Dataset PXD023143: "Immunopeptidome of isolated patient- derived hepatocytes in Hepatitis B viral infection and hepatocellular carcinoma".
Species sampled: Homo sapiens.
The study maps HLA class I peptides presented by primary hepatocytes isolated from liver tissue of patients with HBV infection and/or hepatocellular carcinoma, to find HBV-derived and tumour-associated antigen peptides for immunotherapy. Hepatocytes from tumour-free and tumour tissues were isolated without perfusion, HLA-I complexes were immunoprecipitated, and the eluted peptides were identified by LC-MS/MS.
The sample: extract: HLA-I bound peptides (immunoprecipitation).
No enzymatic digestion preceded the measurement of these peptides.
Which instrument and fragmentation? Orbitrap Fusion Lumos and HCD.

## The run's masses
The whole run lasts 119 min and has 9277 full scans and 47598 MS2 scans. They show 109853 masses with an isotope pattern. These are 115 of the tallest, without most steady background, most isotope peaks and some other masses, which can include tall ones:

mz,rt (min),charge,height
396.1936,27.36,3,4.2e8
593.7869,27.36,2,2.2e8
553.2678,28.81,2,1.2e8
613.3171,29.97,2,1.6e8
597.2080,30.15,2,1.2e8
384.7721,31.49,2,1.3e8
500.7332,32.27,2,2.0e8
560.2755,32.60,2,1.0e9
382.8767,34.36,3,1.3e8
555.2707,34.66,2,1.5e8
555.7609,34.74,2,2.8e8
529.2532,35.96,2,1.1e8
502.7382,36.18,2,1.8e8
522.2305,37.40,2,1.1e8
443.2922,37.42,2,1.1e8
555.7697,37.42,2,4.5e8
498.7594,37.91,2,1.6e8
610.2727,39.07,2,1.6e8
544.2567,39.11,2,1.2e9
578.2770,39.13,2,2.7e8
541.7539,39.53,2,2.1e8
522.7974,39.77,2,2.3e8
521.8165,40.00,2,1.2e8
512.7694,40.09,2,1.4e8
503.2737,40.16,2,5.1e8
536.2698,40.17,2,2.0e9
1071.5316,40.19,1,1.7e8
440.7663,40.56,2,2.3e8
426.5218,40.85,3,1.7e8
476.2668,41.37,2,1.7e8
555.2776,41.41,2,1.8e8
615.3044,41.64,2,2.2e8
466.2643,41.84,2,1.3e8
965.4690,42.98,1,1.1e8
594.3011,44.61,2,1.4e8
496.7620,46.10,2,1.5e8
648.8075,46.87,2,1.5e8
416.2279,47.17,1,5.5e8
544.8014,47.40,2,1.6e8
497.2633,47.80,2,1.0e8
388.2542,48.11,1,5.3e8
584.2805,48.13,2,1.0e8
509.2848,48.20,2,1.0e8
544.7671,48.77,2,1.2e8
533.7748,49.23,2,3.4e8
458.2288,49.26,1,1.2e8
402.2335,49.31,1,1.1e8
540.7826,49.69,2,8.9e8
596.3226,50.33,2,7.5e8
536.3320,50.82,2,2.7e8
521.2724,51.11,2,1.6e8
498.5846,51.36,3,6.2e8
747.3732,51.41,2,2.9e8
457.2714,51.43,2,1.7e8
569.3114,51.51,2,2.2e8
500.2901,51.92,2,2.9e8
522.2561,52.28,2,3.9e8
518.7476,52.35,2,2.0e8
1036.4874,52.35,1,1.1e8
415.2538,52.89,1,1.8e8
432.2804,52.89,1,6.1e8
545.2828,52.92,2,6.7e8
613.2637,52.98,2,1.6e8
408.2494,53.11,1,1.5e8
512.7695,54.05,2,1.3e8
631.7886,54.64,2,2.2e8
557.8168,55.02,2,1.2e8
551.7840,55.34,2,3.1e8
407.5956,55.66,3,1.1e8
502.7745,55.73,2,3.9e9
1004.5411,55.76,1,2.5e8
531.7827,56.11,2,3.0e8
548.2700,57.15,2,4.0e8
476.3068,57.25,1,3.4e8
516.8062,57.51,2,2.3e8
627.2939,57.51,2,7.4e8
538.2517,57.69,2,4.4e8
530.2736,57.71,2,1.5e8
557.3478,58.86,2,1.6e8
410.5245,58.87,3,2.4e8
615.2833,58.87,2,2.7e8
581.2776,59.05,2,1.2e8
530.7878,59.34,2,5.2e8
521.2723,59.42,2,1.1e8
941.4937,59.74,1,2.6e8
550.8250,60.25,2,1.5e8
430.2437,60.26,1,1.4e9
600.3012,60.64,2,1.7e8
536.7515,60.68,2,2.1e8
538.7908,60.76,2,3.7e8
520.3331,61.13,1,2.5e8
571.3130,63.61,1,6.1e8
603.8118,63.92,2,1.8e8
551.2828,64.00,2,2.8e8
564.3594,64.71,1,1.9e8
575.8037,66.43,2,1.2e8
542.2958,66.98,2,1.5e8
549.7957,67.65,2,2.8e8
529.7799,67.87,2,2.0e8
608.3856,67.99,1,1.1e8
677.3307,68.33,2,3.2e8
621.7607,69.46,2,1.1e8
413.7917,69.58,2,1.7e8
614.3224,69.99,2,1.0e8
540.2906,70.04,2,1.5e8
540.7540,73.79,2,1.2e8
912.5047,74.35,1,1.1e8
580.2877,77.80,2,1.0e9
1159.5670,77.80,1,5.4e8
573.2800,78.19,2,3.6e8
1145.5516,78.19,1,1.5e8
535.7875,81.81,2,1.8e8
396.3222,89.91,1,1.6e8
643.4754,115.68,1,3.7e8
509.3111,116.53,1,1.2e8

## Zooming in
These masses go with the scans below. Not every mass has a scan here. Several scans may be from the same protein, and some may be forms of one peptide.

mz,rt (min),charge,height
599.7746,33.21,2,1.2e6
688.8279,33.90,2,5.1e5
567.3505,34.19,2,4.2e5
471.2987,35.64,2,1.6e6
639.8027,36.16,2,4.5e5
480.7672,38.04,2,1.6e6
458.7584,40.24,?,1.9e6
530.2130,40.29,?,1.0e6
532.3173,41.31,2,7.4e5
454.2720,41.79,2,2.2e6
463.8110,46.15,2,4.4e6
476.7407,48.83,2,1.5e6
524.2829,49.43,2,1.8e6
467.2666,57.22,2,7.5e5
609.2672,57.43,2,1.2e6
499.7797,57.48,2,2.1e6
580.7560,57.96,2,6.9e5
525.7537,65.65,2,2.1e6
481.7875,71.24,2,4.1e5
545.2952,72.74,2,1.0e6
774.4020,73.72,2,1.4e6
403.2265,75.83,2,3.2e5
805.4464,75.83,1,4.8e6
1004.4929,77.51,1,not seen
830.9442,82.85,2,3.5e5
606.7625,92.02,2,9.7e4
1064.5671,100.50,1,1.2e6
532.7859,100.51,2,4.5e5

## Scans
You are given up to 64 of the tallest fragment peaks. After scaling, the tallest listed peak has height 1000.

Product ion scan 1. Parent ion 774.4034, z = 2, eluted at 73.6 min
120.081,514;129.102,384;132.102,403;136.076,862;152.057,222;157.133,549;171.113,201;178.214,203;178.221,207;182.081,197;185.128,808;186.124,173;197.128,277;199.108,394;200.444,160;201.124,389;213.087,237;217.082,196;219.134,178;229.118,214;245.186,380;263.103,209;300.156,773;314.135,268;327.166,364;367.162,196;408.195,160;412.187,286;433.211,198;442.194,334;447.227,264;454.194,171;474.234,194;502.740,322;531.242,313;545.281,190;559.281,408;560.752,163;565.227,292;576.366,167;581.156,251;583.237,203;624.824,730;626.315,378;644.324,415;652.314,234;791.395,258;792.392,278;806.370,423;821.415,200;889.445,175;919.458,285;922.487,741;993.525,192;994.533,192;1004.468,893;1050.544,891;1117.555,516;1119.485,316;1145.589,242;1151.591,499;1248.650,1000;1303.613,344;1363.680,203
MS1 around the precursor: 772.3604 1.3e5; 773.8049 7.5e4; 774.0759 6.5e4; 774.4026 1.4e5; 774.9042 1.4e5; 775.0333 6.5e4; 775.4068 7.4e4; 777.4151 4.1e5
Possible identities:
1. LADPTGAFGKETDLL (confidence 0.99)
Fragment annotation: 120.081 is F immonium | 132.102 is y1 | 157.133 is a2 | 185.128 is b2 | 245.186 is y2 | 300.156 is b3 | 314.135 is int DPT | 327.166 is int PTGA | 474.234 is int PTGAF | 624.824 is y12++ | 626.315 is b7 | 652.314 is b13++ | 922.487 is y8 | 993.525 is y9 | 994.533 is y9 isotope | 1050.544 is y10 | 1151.591 is y11 | 1248.650 is y12 | 1303.613 is b13 | 1363.680 is y13

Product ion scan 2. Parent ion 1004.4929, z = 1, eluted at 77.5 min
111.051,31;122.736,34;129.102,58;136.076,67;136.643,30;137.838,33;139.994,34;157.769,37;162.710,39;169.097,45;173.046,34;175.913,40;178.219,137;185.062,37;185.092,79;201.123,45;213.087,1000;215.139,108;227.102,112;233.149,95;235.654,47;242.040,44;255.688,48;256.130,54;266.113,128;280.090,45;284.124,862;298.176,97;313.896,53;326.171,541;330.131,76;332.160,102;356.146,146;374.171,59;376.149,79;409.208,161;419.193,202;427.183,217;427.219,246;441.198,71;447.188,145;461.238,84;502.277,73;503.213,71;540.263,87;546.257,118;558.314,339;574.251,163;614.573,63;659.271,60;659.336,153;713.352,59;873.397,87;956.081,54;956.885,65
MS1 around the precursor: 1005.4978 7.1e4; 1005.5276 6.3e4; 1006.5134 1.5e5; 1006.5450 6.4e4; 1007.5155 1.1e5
Possible identities:
1. DPAYPDITL (confidence 0.99)
Fragment annotation: 136.076 is Y immonium | 185.092 is a2 | 213.087 is b2 | 215.139 is y2-H2O | 233.149 is y2 | 256.130 is a3 | 284.124 is b3 | 326.171 is int PDI | 332.160 is int PAY | 376.149 is int YPD | 419.193 is a4 | 427.219 is int PDIT | 447.188 is b4 | 558.314 is y5 | 659.271 is b6 | 873.397 is b8

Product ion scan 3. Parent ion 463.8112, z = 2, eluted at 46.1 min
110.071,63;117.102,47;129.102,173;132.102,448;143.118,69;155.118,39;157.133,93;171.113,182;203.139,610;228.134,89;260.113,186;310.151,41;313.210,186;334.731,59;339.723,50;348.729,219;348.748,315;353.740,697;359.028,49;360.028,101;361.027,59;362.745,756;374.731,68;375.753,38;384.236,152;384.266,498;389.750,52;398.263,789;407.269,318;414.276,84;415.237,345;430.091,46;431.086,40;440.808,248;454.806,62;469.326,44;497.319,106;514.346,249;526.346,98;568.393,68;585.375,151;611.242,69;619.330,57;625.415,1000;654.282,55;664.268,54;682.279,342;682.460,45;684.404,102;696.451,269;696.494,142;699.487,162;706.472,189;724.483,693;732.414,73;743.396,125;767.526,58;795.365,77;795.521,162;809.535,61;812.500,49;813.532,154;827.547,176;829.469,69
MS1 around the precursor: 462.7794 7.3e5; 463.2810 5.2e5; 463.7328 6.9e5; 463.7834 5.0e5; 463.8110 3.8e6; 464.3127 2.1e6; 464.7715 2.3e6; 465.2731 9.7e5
Possible identities:
1. VQRLKVAL (confidence 0.99)
Fragment annotation: 132.102 is y1 | 143.118 is int VA-CO | 171.113 is int VA | 203.139 is y2 | 228.134 is b2 | 313.210 is b5++ | 353.740 is b6-H2O++ | 362.745 is b6++ | 384.236 is b3 | 389.750 is b7-NH3++ | 398.263 is b7++ | 414.276 is y7++ | 454.806 is p-H2O++ | 469.326 is a4 | 497.319 is b4 | 526.346 is int QRLK | 625.415 is b5 | 682.460 is y6-NH3 | 699.487 is y6 | 706.472 is b6-H2O | 724.483 is b6 | 767.526 is a7 | 795.521 is b7 | 827.547 is y7

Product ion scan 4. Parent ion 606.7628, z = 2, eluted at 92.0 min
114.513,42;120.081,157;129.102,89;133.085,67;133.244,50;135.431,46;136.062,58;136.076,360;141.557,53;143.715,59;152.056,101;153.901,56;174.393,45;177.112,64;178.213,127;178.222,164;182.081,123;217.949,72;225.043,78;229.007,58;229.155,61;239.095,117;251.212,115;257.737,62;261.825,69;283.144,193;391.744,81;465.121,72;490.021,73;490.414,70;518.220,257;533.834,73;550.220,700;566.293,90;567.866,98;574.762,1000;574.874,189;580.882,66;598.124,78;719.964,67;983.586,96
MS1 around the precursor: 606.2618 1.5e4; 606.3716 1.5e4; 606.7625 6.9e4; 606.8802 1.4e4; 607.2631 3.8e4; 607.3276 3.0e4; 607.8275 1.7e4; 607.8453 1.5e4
Possible identities: no confident match

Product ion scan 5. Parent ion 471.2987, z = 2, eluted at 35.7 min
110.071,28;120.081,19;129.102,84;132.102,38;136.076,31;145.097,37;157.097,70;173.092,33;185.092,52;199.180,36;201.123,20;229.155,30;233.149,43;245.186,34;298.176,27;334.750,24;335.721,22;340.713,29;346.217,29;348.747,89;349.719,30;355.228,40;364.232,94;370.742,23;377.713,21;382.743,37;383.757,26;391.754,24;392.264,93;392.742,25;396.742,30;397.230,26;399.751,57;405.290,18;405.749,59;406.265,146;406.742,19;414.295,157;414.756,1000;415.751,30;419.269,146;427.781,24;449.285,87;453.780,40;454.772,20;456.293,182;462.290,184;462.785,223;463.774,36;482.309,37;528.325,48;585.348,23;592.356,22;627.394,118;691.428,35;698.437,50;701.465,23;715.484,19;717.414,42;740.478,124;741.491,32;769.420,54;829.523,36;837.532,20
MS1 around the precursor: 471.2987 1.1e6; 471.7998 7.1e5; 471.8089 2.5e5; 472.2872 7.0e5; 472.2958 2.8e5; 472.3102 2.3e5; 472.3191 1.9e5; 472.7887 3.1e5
Possible identities:
1. SPLVRRTL (confidence 0.98)
Fragment annotation: 132.102 is y1 | 157.097 is a2 | 185.092 is b2 | 233.149 is y2 | 298.176 is b3 | 355.228 is b6++ | 370.742 is y6-NH3++ | 396.742 is b7-H2O++ | 405.749 is b7++ | 419.269 is y7-NH3++ | 427.781 is y7++ | 462.290 is p-H2O++ | 462.785 is p-NH3++ | 528.325 is y4-NH3 | 627.394 is y5-NH3 | 740.478 is y6-NH3 | 837.532 is y7-NH3

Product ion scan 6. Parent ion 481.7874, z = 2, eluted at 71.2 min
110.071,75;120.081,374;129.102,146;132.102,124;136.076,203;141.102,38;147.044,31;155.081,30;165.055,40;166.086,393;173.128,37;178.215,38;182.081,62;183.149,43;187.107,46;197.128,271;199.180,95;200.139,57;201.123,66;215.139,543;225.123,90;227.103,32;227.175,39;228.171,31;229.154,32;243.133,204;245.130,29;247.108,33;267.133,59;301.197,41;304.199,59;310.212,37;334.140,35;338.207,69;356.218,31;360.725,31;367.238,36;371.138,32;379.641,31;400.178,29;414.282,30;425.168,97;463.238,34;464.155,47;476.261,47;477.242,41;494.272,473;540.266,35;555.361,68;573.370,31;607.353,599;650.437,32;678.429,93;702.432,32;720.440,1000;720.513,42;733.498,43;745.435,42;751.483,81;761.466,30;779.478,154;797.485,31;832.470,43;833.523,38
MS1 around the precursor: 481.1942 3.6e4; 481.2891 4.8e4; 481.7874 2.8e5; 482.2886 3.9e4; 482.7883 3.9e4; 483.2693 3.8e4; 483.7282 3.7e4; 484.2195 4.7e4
Possible identities:
1. ELLIRATF (confidence 0.95)
Fragment annotation: 120.081 is F immonium | 166.086 is y1 | 199.180 is int LL-CO | 215.139 is a2 | 225.123 is b2-H2O | 227.175 is int LL | 243.133 is b2 | 267.133 is y2 | 304.199 is b5-H2O++ | 338.207 is b3-H2O | 356.218 is b3 | 360.725 is y6++ | 476.261 is y4-H2O | 477.242 is y4-NH3 | 494.272 is y4 | 607.353 is y5 | 678.429 is b6-H2O | 702.432 is y6-H2O | 720.440 is y6 | 779.478 is b7-H2O | 797.485 is b7 | 833.523 is y7

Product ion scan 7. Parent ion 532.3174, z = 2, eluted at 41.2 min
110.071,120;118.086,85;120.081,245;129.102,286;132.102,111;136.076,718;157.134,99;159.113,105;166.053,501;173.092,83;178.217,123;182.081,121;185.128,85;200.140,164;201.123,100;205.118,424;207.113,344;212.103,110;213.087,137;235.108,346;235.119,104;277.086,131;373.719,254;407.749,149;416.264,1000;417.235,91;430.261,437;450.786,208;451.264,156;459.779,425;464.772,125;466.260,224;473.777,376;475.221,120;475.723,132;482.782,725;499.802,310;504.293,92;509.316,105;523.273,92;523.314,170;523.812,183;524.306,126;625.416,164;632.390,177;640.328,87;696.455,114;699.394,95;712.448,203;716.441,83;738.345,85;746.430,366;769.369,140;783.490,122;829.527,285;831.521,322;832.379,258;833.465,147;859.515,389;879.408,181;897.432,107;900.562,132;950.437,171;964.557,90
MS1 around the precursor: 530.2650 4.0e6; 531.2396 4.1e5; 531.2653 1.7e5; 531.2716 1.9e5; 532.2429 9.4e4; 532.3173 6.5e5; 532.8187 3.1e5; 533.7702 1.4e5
Possible identities:
1. YALRKNISV (confidence 0.99)
Fragment annotation: 118.086 is y1 | 136.076 is Y immonium | 205.118 is y2 | 207.113 is a2 | 235.108 is b2 | 373.719 is b6++ | 430.261 is b7++ | 450.786 is y8++ | 464.772 is b8-H2O++ | 473.777 is b8++ | 504.293 is b4 | 523.314 is p-H2O++ | 523.812 is p-H2O++ isotope | 632.390 is b5 | 716.441 is y6 | 746.430 is b6 | 829.527 is y7 | 831.521 is a7 | 859.515 is b7 | 900.562 is y8

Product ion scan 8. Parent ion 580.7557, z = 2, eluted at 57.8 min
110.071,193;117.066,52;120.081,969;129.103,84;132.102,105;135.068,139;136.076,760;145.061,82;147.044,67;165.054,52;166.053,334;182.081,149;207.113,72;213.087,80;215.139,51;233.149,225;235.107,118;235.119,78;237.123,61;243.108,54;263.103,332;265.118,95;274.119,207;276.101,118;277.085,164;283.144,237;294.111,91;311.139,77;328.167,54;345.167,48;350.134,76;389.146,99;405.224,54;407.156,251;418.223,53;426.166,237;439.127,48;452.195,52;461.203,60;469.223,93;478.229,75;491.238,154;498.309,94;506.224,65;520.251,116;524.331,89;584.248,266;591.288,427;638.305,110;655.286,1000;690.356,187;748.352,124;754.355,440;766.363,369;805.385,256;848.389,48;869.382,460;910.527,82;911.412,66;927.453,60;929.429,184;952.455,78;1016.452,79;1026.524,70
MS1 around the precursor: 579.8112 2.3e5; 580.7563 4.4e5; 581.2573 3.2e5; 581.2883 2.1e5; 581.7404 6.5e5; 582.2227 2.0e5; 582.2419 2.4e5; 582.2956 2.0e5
Possible identities:
1. GSFDVADRM[Oxidation]F (confidence 0.99)
Fragment annotation: 117.066 is a2 | 120.081 is F immonium | 145.061 is b2 | 274.119 is b3-H2O | 350.134 is int SFD | 389.146 is b4-H2O | 405.224 is y3-CH4SO | 407.156 is b4 | 452.195 is y3-NH3 | 469.223 is y3 | 478.229 is a5 | 506.224 is b5 | 520.251 is y4-CH4SO | 584.248 is y4 | 591.288 is y5-CH4SO | 655.286 is y5 | 690.356 is y6-CH4SO | 754.355 is y6 | 805.385 is y7-CH4SO | 848.389 is b8 | 869.382 is y7 | 952.455 is y8-CH4SO | 1016.452 is y8
Probable co-eluting peptide: HPQQFQYTL/2 at m/z 581.29, with 132.102 is y1 | 233.149 is y2 | 235.119 is b2 | 491.238 is b4 | 638.305 is b5 | 766.363 is b6 | 927.453 is y7 | 929.429 is b7

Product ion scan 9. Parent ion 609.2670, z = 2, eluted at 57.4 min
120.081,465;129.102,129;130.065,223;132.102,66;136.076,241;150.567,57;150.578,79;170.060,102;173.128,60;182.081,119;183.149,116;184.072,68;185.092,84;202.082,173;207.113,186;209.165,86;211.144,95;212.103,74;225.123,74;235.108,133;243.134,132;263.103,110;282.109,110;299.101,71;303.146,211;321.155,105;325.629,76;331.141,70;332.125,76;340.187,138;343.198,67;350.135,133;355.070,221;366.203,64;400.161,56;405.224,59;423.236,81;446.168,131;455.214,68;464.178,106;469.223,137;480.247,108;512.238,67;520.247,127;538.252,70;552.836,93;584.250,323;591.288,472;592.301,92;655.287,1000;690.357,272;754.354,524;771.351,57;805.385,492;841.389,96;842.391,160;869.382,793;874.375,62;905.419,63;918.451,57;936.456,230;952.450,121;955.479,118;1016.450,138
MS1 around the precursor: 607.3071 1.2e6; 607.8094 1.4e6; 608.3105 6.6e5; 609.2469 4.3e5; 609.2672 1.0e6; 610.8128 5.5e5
Relative to scan 8, this peptide measures about 57.02 Da heavier. Recurring here: scan 8's y3, y4, y5, y6, y7 and y8. Moved by the same mass: that scan's b2 to 202.082 (b3 here), b4 to 464.178 (b5 here), b8 to 905.419 (b9 here).
Possible identities:
1. GGSFDVADRM[Oxidation]F (confidence 0.99)
Fragment annotation: 120.081 is F immonium | 184.072 is b3-H2O | 202.082 is b3 | 331.141 is b4-H2O | 332.125 is int SFD-H2O | 350.135 is int SFD | 405.224 is y3-CH4SO | 446.168 is b5-H2O | 464.178 is b5 | 469.223 is y3 | 520.247 is y4-CH4SO | 584.250 is y4 | 591.288 is y5-CH4SO | 655.287 is y5 | 690.357 is y6-CH4SO | 754.354 is y6 | 805.385 is y7-CH4SO | 869.382 is y7 | 905.419 is b9 | 952.450 is y8-CH4SO | 1016.450 is y8

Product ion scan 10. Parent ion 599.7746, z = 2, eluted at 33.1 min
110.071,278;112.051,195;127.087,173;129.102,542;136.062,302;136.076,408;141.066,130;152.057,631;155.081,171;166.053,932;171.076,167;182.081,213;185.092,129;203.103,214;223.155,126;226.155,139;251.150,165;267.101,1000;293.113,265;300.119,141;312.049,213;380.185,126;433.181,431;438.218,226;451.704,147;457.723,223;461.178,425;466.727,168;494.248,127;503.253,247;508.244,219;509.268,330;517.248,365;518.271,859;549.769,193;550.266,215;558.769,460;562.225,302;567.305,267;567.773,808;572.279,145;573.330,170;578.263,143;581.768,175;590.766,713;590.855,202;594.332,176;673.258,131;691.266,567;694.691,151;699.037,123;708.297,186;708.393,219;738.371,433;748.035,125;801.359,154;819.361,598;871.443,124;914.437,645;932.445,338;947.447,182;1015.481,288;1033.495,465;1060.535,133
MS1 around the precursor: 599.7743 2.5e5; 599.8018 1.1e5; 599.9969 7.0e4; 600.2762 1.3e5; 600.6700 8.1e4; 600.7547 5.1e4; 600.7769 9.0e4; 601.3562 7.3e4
Possible identities:
1. [Gln->pyro-Glu]-QPDHTEKLTM[Oxidation] (confidence 0.99)
Fragment annotation: 110.071 is H immonium | 166.053 is y1 | 203.103 is y2-CH4SO | 267.101 is y2 | 380.185 is y3 | 433.181 is a4 | 438.218 is y7++ | 457.723 is b8-H2O++ | 461.178 is b4 | 466.727 is b8++ | 508.244 is b9-H2O++ | 517.248 is b9++ | 562.225 is b5 | 567.773 is p-CH4SO++ | 590.766 is p-H2O++ | 673.258 is b6-H2O | 691.266 is b6 | 738.371 is y6 | 801.359 is b7-H2O | 819.361 is b7 | 914.437 is b8-H2O | 932.445 is b8 | 1015.481 is b9-H2O | 1033.495 is b9

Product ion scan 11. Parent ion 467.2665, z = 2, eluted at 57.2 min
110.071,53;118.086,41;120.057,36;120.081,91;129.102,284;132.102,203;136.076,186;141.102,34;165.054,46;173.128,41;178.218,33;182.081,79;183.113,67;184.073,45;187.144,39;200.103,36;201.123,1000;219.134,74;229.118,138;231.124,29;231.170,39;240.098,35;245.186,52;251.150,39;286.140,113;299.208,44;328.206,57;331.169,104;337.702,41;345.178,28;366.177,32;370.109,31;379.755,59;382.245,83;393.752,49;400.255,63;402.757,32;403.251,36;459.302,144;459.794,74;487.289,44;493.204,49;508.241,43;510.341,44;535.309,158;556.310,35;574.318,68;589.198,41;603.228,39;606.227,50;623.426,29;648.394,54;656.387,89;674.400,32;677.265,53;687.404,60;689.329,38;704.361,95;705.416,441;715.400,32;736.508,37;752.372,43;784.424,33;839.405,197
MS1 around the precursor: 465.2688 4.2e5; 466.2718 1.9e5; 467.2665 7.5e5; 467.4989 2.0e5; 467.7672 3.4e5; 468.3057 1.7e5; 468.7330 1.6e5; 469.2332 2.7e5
Possible identities:
1. DLGLKTSSL (confidence 0.99)
Fragment annotation: 132.102 is y1 | 201.123 is a2 | 219.134 is y2 | 229.118 is b2 | 286.140 is b3 | 299.208 is int GLK | 400.255 is int GLKT | 535.309 is y5 | 648.394 is y6 | 687.404 is y7-H2O | 705.416 is y7 | 715.400 is b7 | 784.424 is b8-H2O

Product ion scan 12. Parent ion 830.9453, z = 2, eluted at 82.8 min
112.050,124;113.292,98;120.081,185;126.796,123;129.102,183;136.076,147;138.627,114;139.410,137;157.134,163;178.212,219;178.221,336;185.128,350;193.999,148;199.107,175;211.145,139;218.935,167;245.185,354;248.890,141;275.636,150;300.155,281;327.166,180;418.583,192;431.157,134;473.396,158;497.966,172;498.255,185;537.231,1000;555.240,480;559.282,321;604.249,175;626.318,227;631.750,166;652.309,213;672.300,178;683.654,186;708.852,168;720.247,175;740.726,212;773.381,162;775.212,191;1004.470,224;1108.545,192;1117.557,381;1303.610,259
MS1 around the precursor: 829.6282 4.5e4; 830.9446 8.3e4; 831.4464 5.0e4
Against scan 1, this peptide measures about 113.08 Da heavier. Recurring here: that scan's b2, b3, b7, b13, b13++ and y2.
Possible identities:
1. LADPTGAFGKETDLLL (confidence 0.90)
Fragment annotation: 120.081 is F immonium | 157.134 is a2 | 185.128 is b2 | 245.185 is y2 | 300.155 is b3 | 327.166 is int PTGA | 498.255 is b5 | 626.318 is b7 | 652.309 is b13++ | 708.852 is b14++ | 773.381 is b8 | 1303.610 is b13

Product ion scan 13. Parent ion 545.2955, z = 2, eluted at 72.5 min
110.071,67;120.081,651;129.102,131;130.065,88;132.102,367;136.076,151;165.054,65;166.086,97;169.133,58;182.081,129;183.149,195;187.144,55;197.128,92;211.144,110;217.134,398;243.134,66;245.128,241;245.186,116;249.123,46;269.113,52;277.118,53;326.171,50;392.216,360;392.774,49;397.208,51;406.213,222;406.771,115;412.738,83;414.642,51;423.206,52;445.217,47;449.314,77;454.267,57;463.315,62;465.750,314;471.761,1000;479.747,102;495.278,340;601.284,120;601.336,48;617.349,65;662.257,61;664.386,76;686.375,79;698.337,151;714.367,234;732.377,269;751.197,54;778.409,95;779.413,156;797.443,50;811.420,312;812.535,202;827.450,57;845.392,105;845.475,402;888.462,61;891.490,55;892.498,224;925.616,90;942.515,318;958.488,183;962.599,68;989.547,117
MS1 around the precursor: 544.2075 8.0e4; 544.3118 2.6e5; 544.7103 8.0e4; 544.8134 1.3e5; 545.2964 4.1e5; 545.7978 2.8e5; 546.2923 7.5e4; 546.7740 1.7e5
Possible identities:
1. FPLDKDELL (confidence 0.99)
Fragment annotation: 120.081 is F immonium | 132.102 is y1 | 183.149 is int PL-CO | 211.144 is int PL | 217.134 is a2 | 243.134 is int EL | 245.128 is b2 | 245.186 is y2 | 326.171 is int PLD | 423.206 is b7++ | 454.267 is int PLDK | 471.761 is y8++ | 479.747 is b8++ | 601.336 is b5 | 617.349 is y5 | 698.337 is int PLDKDE | 714.367 is y6-H2O | 732.377 is y6 | 827.450 is y7-H2O | 942.515 is y8 | 958.488 is b8

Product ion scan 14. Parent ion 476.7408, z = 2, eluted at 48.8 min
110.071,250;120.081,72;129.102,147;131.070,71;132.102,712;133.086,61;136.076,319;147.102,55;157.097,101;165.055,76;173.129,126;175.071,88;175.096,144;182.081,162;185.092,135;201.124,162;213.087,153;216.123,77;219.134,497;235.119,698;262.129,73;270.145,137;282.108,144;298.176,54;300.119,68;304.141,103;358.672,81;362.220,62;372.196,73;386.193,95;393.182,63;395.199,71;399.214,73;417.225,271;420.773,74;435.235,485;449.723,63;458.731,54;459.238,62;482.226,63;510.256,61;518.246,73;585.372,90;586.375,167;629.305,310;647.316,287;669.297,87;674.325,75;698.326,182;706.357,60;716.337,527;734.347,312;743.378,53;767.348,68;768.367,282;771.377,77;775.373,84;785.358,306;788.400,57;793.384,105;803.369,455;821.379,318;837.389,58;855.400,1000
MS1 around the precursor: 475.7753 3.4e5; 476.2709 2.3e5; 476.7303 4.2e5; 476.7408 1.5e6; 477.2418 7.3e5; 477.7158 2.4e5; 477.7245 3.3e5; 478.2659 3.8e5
Possible identities:
1. HPSLPDSSL (confidence 0.99)
Fragment annotation: 110.071 is H immonium | 132.102 is y1 | 157.097 is int PS-CO | 175.071 is int SS | 185.092 is int PS | 201.124 is y2-H2O | 213.087 is int PD | 219.134 is y2 | 235.119 is b2 | 282.108 is int PDS-H2O | 298.176 is int PSL | 300.119 is int PDS | 304.141 is b3-H2O | 358.672 is b7-H2O++ | 417.225 is b4-H2O | 435.235 is b4 | 510.256 is int PSLPD | 518.246 is y5 | 629.305 is b6-H2O | 647.316 is b6 | 706.357 is a7 | 716.337 is b7-H2O | 734.347 is b7 | 793.384 is a8 | 803.369 is b8-H2O | 821.379 is b8

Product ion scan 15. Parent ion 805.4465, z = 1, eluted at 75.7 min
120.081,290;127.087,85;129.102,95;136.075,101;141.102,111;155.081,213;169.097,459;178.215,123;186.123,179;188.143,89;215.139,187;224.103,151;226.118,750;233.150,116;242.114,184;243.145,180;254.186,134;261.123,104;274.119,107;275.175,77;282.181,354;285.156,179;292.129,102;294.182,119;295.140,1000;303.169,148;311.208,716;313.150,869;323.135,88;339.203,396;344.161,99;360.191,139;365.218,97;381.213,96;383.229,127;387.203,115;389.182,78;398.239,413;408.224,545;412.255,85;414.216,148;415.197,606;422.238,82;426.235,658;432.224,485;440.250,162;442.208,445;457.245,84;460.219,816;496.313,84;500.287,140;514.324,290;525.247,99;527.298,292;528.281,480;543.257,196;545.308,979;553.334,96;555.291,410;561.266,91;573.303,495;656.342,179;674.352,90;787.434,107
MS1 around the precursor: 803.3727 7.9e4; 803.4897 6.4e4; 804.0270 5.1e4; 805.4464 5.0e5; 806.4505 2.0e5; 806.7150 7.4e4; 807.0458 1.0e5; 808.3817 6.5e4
Possible identities:
1. FSGPAITL (confidence 0.99)
Fragment annotation: 120.081 is F immonium | 215.139 is y2-H2O | 224.103 is int SGP-H2O | 226.118 is int GPA | 233.150 is y2 | 242.114 is int SGP | 282.181 is int PAI | 292.129 is b3 | 313.150 is int SGPA | 339.203 is int GPAI | 383.229 is int PAIT | 389.182 is b4 | 432.224 is a5 | 442.208 is b5-H2O | 460.219 is b5 | 496.313 is y5-H2O | 514.324 is y5 | 545.308 is a6 | 553.334 is y6-H2O | 555.291 is b6-H2O | 573.303 is b6 | 656.342 is b7-H2O | 674.352 is b7 | 787.434 is p-H2O

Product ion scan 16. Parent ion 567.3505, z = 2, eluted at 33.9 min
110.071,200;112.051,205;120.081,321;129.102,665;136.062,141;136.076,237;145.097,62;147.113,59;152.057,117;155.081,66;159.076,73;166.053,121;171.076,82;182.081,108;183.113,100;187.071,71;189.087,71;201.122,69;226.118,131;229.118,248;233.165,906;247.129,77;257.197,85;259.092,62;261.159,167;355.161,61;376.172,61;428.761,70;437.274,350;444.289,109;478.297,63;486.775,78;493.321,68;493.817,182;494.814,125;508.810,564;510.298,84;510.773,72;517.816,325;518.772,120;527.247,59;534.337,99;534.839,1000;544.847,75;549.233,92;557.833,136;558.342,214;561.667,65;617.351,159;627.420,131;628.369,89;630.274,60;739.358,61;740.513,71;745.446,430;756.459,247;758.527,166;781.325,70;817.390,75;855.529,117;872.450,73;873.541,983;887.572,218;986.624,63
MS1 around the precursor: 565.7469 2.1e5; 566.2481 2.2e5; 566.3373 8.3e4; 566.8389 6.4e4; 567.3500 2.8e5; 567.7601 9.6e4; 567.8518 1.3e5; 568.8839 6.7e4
Possible identities:
1. FIKKKIEEV (confidence 0.99)
Fragment annotation: 120.081 is F immonium | 229.118 is y2-H2O | 233.165 is a2 | 247.129 is y2 | 257.197 is int KK | 259.092 is int EE | 261.159 is b2 | 376.172 is y3 | 428.761 is y7-NH3++ | 437.274 is y7++ | 444.289 is b7++ | 493.817 is y8++ | 508.810 is b8++ | 558.342 is p-H2O++ | 617.351 is y5 | 740.513 is b6-H2O | 745.446 is y6 | 758.527 is b6 | 855.529 is y7-H2O | 873.541 is y7 | 887.572 is b7 | 986.624 is y8

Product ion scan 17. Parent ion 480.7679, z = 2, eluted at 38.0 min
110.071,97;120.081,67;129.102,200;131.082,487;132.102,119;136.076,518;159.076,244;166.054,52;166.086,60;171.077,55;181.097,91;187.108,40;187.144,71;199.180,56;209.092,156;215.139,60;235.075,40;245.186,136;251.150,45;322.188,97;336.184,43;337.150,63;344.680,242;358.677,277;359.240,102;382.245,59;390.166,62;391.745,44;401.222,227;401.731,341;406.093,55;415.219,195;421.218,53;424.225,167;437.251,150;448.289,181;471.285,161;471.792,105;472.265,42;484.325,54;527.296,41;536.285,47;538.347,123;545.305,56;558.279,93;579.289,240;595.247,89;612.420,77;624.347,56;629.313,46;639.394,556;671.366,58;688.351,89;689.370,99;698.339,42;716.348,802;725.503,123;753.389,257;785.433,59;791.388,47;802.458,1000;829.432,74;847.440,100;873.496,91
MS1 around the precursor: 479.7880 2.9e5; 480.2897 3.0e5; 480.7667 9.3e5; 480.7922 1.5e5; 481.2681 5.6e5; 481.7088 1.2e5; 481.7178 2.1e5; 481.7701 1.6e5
Possible identities:
1. SAYTRHLI (confidence 0.99)
Fragment annotation: 110.071 is H immonium | 131.082 is a2 | 132.102 is y1 | 136.076 is Y immonium | 159.076 is b2 | 245.186 is y2 | 251.150 is int HL | 358.677 is b6++ | 382.245 is y3 | 401.731 is y6++ | 415.219 is b7++ | 421.218 is int YTR | 437.251 is y7++ | 538.347 is y4 | 558.279 is int YTRH | 579.289 is b5 | 639.394 is y5 | 688.351 is a6 | 698.339 is b6-H2O | 716.348 is b6 | 785.433 is y6-NH3 | 802.458 is y6 | 829.432 is b7 | 873.496 is y7

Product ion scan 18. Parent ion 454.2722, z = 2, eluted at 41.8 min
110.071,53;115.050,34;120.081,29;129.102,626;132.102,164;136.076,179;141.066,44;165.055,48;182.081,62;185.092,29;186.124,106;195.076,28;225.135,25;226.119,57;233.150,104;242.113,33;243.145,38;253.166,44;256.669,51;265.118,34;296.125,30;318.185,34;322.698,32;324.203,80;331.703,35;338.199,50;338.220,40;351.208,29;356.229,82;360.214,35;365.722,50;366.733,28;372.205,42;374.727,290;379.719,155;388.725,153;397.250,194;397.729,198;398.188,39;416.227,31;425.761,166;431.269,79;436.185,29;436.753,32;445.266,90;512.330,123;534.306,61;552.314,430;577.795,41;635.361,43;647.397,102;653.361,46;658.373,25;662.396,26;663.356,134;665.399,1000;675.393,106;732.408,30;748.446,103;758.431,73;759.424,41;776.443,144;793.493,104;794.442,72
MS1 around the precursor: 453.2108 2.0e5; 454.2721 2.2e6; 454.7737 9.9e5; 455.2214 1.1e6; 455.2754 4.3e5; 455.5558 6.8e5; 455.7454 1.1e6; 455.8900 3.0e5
Possible identities:
1. GGKLRYTL (confidence 0.99)
Fragment annotation: 115.050 is b2 | 132.102 is y1 | 136.076 is Y immonium | 186.124 is int GK | 225.135 is b3-H2O | 226.119 is b3-NH3 | 233.150 is y2 | 243.145 is b3 | 256.669 is b5++ | 265.118 is int YT | 338.199 is b6++ | 338.220 is b4-H2O | 356.229 is b4 | 379.719 is b7-H2O++ | 388.725 is b7++ | 397.250 is y6++ | 425.761 is y7++ | 445.266 is p-H2O++ | 512.330 is b5 | 534.306 is y4-H2O | 552.314 is y4 | 647.397 is a6 | 658.373 is b6-NH3 | 665.399 is y5 | 675.393 is b6 | 748.446 is a7 | 758.431 is b7-H2O | 776.443 is b7 | 793.493 is y6

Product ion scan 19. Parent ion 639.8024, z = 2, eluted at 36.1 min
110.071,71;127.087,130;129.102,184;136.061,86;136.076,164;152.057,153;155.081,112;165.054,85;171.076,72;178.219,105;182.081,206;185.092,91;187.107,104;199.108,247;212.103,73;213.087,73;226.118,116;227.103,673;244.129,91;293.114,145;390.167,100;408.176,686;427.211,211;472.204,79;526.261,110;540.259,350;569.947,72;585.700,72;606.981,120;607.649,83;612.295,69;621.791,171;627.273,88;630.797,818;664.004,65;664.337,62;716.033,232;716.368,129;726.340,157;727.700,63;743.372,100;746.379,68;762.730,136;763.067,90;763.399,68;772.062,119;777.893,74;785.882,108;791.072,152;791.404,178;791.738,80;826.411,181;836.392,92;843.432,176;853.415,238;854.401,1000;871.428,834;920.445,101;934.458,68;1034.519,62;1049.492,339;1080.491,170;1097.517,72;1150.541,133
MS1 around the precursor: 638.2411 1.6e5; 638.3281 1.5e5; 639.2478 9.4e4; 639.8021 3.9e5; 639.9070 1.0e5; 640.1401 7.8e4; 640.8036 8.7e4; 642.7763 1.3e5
Possible identities:
1. QTEERVQPEY (confidence 0.99)
Fragment annotation: 136.076 is Y immonium | 182.081 is y1 | 199.108 is int PE-CO | 212.103 is b2-H2O | 213.087 is b2-NH3 | 226.118 is int QP | 227.103 is int PE | 293.114 is y2-H2O | 390.167 is y3-H2O | 408.176 is y3 | 427.211 is b7-H2O++ | 540.259 is b9-H2O++ | 627.273 is b5-NH3 | 630.797 is p-H2O++ | 726.340 is b6-NH3 | 743.372 is b6 | 791.404 is y6 | 843.432 is a7 | 853.415 is b7-H2O | 854.401 is b7-NH3 | 871.428 is b7 | 920.445 is y7 | 1049.492 is y8 | 1080.491 is b9-NH3 | 1097.517 is b9 | 1150.541 is y9

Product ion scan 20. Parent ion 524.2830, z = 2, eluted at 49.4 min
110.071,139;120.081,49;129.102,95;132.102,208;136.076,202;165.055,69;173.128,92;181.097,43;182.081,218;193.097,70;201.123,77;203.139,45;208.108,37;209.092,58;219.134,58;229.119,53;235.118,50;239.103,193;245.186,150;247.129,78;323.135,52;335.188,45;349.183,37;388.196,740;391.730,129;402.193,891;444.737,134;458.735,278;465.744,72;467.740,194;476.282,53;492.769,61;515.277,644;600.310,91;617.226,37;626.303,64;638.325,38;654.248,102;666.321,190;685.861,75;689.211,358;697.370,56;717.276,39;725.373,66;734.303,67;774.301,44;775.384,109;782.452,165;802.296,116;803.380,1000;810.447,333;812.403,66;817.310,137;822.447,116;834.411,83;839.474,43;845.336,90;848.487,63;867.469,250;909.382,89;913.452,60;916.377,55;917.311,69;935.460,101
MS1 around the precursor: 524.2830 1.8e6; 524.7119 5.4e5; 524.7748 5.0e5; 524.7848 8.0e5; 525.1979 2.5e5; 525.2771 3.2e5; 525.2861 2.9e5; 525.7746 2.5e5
Possible identities:
1. [Gln->pyro-Glu]-QPATREHLL (confidence 0.98)
Fragment annotation: 110.071 is H immonium | 132.102 is y1 | 181.097 is a2 | 209.092 is b2 | 245.186 is y2 | 402.193 is b7++ | 458.735 is b8++ | 515.277 is p-H2O++ | 638.325 is a6 | 666.321 is b6 | 775.384 is a7 | 803.380 is b7 | 822.447 is y7-NH3 | 839.474 is y7
Probable co-eluting peptide: LTDRGGPLGY/2 at m/z 524.78, with 182.081 is y1 | 239.103 is y2 | 600.310 is b6 | 810.447 is b8 | 834.411 is y8 | 867.469 is b9 | 935.460 is y9

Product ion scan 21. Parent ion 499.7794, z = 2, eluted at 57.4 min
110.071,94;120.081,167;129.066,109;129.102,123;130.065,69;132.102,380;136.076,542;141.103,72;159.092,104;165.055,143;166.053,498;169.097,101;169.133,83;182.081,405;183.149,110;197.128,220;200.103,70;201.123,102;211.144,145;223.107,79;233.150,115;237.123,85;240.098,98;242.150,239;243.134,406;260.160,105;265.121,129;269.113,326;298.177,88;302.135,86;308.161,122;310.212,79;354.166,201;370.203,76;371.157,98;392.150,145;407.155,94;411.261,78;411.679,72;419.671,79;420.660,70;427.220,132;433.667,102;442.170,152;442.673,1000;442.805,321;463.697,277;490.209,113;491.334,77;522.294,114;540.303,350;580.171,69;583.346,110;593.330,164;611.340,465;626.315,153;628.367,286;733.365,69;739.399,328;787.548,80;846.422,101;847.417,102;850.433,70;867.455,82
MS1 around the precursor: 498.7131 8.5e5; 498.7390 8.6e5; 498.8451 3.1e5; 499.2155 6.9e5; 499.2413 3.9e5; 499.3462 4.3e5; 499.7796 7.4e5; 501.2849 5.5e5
Possible identities:
1. LPVTEAQQL (confidence 0.99)
Fragment annotation: 132.102 is y1 | 183.149 is a2 | 211.144 is b2 | 242.150 is y2-H2O | 243.134 is y2-NH3 | 260.160 is y2 | 298.177 is int PVT | 302.135 is int TEA | 310.212 is b3 | 411.261 is b4 | 427.220 is int PVTE | 522.294 is b5-H2O | 540.303 is b5 | 583.346 is a6 | 593.330 is b6-H2O | 611.340 is b6 | 626.315 is int PVTEAQ | 739.399 is b7 | 850.433 is b8-NH3 | 867.455 is b8

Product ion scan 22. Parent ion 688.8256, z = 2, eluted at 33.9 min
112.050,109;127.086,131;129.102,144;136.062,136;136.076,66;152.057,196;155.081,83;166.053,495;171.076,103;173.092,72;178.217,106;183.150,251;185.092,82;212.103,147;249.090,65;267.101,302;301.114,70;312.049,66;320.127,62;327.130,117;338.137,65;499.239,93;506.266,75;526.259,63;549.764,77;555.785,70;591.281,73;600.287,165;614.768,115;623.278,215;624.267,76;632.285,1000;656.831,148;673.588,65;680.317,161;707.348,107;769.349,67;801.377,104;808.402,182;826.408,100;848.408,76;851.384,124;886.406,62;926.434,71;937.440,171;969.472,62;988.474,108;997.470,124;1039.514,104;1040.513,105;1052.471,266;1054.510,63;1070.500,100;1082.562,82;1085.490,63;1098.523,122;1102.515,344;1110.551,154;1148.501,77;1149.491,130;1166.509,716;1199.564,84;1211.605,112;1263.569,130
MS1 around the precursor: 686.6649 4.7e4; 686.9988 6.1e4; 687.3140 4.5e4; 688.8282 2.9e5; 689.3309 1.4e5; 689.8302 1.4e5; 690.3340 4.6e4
Possible identities:
1. LPNDETRVNATM[Oxidation] (confidence 0.99)
Fragment annotation: 155.081 is int AT-H2O | 166.053 is y1 | 173.092 is int AT | 183.150 is a2 | 212.103 is int PN | 249.090 is y2-H2O | 267.101 is y2 | 320.127 is y3-H2O | 327.130 is int PND | 338.137 is y3 | 555.785 is b10++ | 600.287 is y11-CH4SO++ | 623.278 is y11-H2O++ | 632.285 is y11++ | 656.831 is p-CH4SO++ | 680.317 is p-NH3++ | 707.348 is y6 | 808.402 is y7 | 826.408 is b7 | 937.440 is y8 | 988.474 is y9-CH4SO | 1039.514 is b9 | 1040.513 is b9 isotope | 1052.471 is y9 | 1082.562 is a10 | 1102.515 is y10-CH4SO | 1110.551 is b10 | 1148.501 is y10-H2O | 1149.491 is y10-NH3 | 1166.509 is y10 | 1199.564 is y11-CH4SO | 1211.605 is b11 | 1263.569 is y11

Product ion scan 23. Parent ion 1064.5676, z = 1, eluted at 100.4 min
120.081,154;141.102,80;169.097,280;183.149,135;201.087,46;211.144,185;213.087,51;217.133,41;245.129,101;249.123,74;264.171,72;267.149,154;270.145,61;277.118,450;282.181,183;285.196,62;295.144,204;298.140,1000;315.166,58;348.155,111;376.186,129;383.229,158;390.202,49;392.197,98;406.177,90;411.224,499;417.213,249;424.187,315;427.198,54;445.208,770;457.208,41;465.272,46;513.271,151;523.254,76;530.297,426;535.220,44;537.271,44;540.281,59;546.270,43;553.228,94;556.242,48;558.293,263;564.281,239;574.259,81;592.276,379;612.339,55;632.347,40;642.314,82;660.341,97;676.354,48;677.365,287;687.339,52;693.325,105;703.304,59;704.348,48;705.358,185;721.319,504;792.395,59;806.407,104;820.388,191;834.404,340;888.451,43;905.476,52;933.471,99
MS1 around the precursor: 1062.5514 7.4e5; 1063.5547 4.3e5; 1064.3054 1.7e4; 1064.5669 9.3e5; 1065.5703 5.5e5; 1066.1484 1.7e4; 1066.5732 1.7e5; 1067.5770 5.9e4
Possible identities:
1. LPAEFFEVL (confidence 0.99)
Fragment annotation: 120.081 is F immonium | 183.149 is a2 | 211.144 is b2 | 282.181 is b3 | 298.140 is int PAE | 348.155 is int AEF | 376.186 is int FEV | 383.229 is a4 | 406.177 is int EFF-H2O | 411.224 is b4 | 424.187 is int EFF | 445.208 is int PAEF | 523.254 is int FFEV | 530.297 is a5 | 540.281 is b5-H2O | 553.228 is int EFFE | 558.293 is b5 | 592.276 is int PAEFF | 677.365 is a6 | 705.358 is b6 | 721.319 is int PAEFFE | 806.407 is a7 | 834.404 is b7 | 905.476 is a8 | 933.471 is b8

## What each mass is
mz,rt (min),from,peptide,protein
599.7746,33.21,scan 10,[Gln->pyro-Glu]-QPDHTEKLTM[Oxidation],MTR
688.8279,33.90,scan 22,LPNDETRVNATM[Oxidation],UBE4B
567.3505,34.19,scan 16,FIKKKIEEV,TEX2
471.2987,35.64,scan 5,SPLVRRTL,BIRC6
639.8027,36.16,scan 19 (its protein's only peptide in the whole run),QTEERVQPEY,RGP1 (rests on one peptide)
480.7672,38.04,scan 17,SAYTRHLI,HSPG2
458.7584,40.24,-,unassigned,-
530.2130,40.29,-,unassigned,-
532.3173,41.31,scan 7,YALRKNISV,MTR
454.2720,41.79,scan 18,GGKLRYTL,HSPG2
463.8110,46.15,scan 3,VQRLKVAL,BIRC6
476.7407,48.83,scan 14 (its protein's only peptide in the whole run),HPSLPDSSL,KCNH7 (rests on one peptide)
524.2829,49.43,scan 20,[Gln->pyro-Glu]-QPATREHLL,HSPG2
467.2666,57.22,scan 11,DLGLKTSSL,TEX2
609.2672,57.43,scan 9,GGSFDVADRM[Oxidation]F,WDFY4
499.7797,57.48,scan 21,LPVTEAQQL,BIRC6
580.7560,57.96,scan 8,GSFDVADRM[Oxidation]F,WDFY4
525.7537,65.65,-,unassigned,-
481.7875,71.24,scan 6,ELLIRATF,HSPG2
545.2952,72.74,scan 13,FPLDKDELL,WDFY4
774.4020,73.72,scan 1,LADPTGAFGKETDLL,PRDX5
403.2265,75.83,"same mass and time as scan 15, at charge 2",FSGPAITL,UBE4B
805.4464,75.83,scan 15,FSGPAITL,UBE4B
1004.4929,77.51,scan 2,DPAYPDITL,UBE4B
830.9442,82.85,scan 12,LADPTGAFGKETDLLL,PRDX5
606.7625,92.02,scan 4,unassigned,-
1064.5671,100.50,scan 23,LPAEFFEVL,NUP210
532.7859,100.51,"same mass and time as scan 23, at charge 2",LPAEFFEVL,NUP210

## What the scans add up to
- Scans 1 and 12: 2 peptides of Peroxiredoxin-5, mitochondrial (PRDX5, P30044). These scans cover residues 150-165 of its 214 residues.
- Scans 2, 15 and 22: 3 peptides of Ubiquitin conjugation factor E4 B (UBE4B, O95155). These scans cover residues 612-619, 720-731 and 859-867 of its 1302 residues.
- Scans 3, 5 and 21: 3 peptides of Dual E2 ubiquitin-conjugating enzyme/E3 ubiquitin-protein ligase BIRC6 (BIRC6, Q9NR09). These scans cover residues 165-173, 620-627 and 1991-1998 of its 4857 residues.
- Scans 6, 17, 18 and 20: 4 peptides of Basement membrane-specific heparan sulfate proteoglycan core protein (HSPG2, P98160). These scans cover residues 1070-1078, 1337-1344, 1412-1419 and 1490-1497 of its 4391 residues.
- Scans 7 and 10: 2 peptides of Methionine synthase (MTR, Q99707). These scans cover residues 1180-1189 and 1241-1249 of its 1265 residues.
- Scans 8, 9 and 13: 3 peptides of WD repeat- and FYVE domain-containing protein 4 (WDFY4, Q6ZS81). These scans cover residues 177-185 and 2660-2670 of its 3184 residues.
- Scans 11 and 16: 2 peptides of Testis-expressed protein 2 (TEX2, Q8IWB9). These scans cover residues 392-400 and 1008-1016 of its 1127 residues.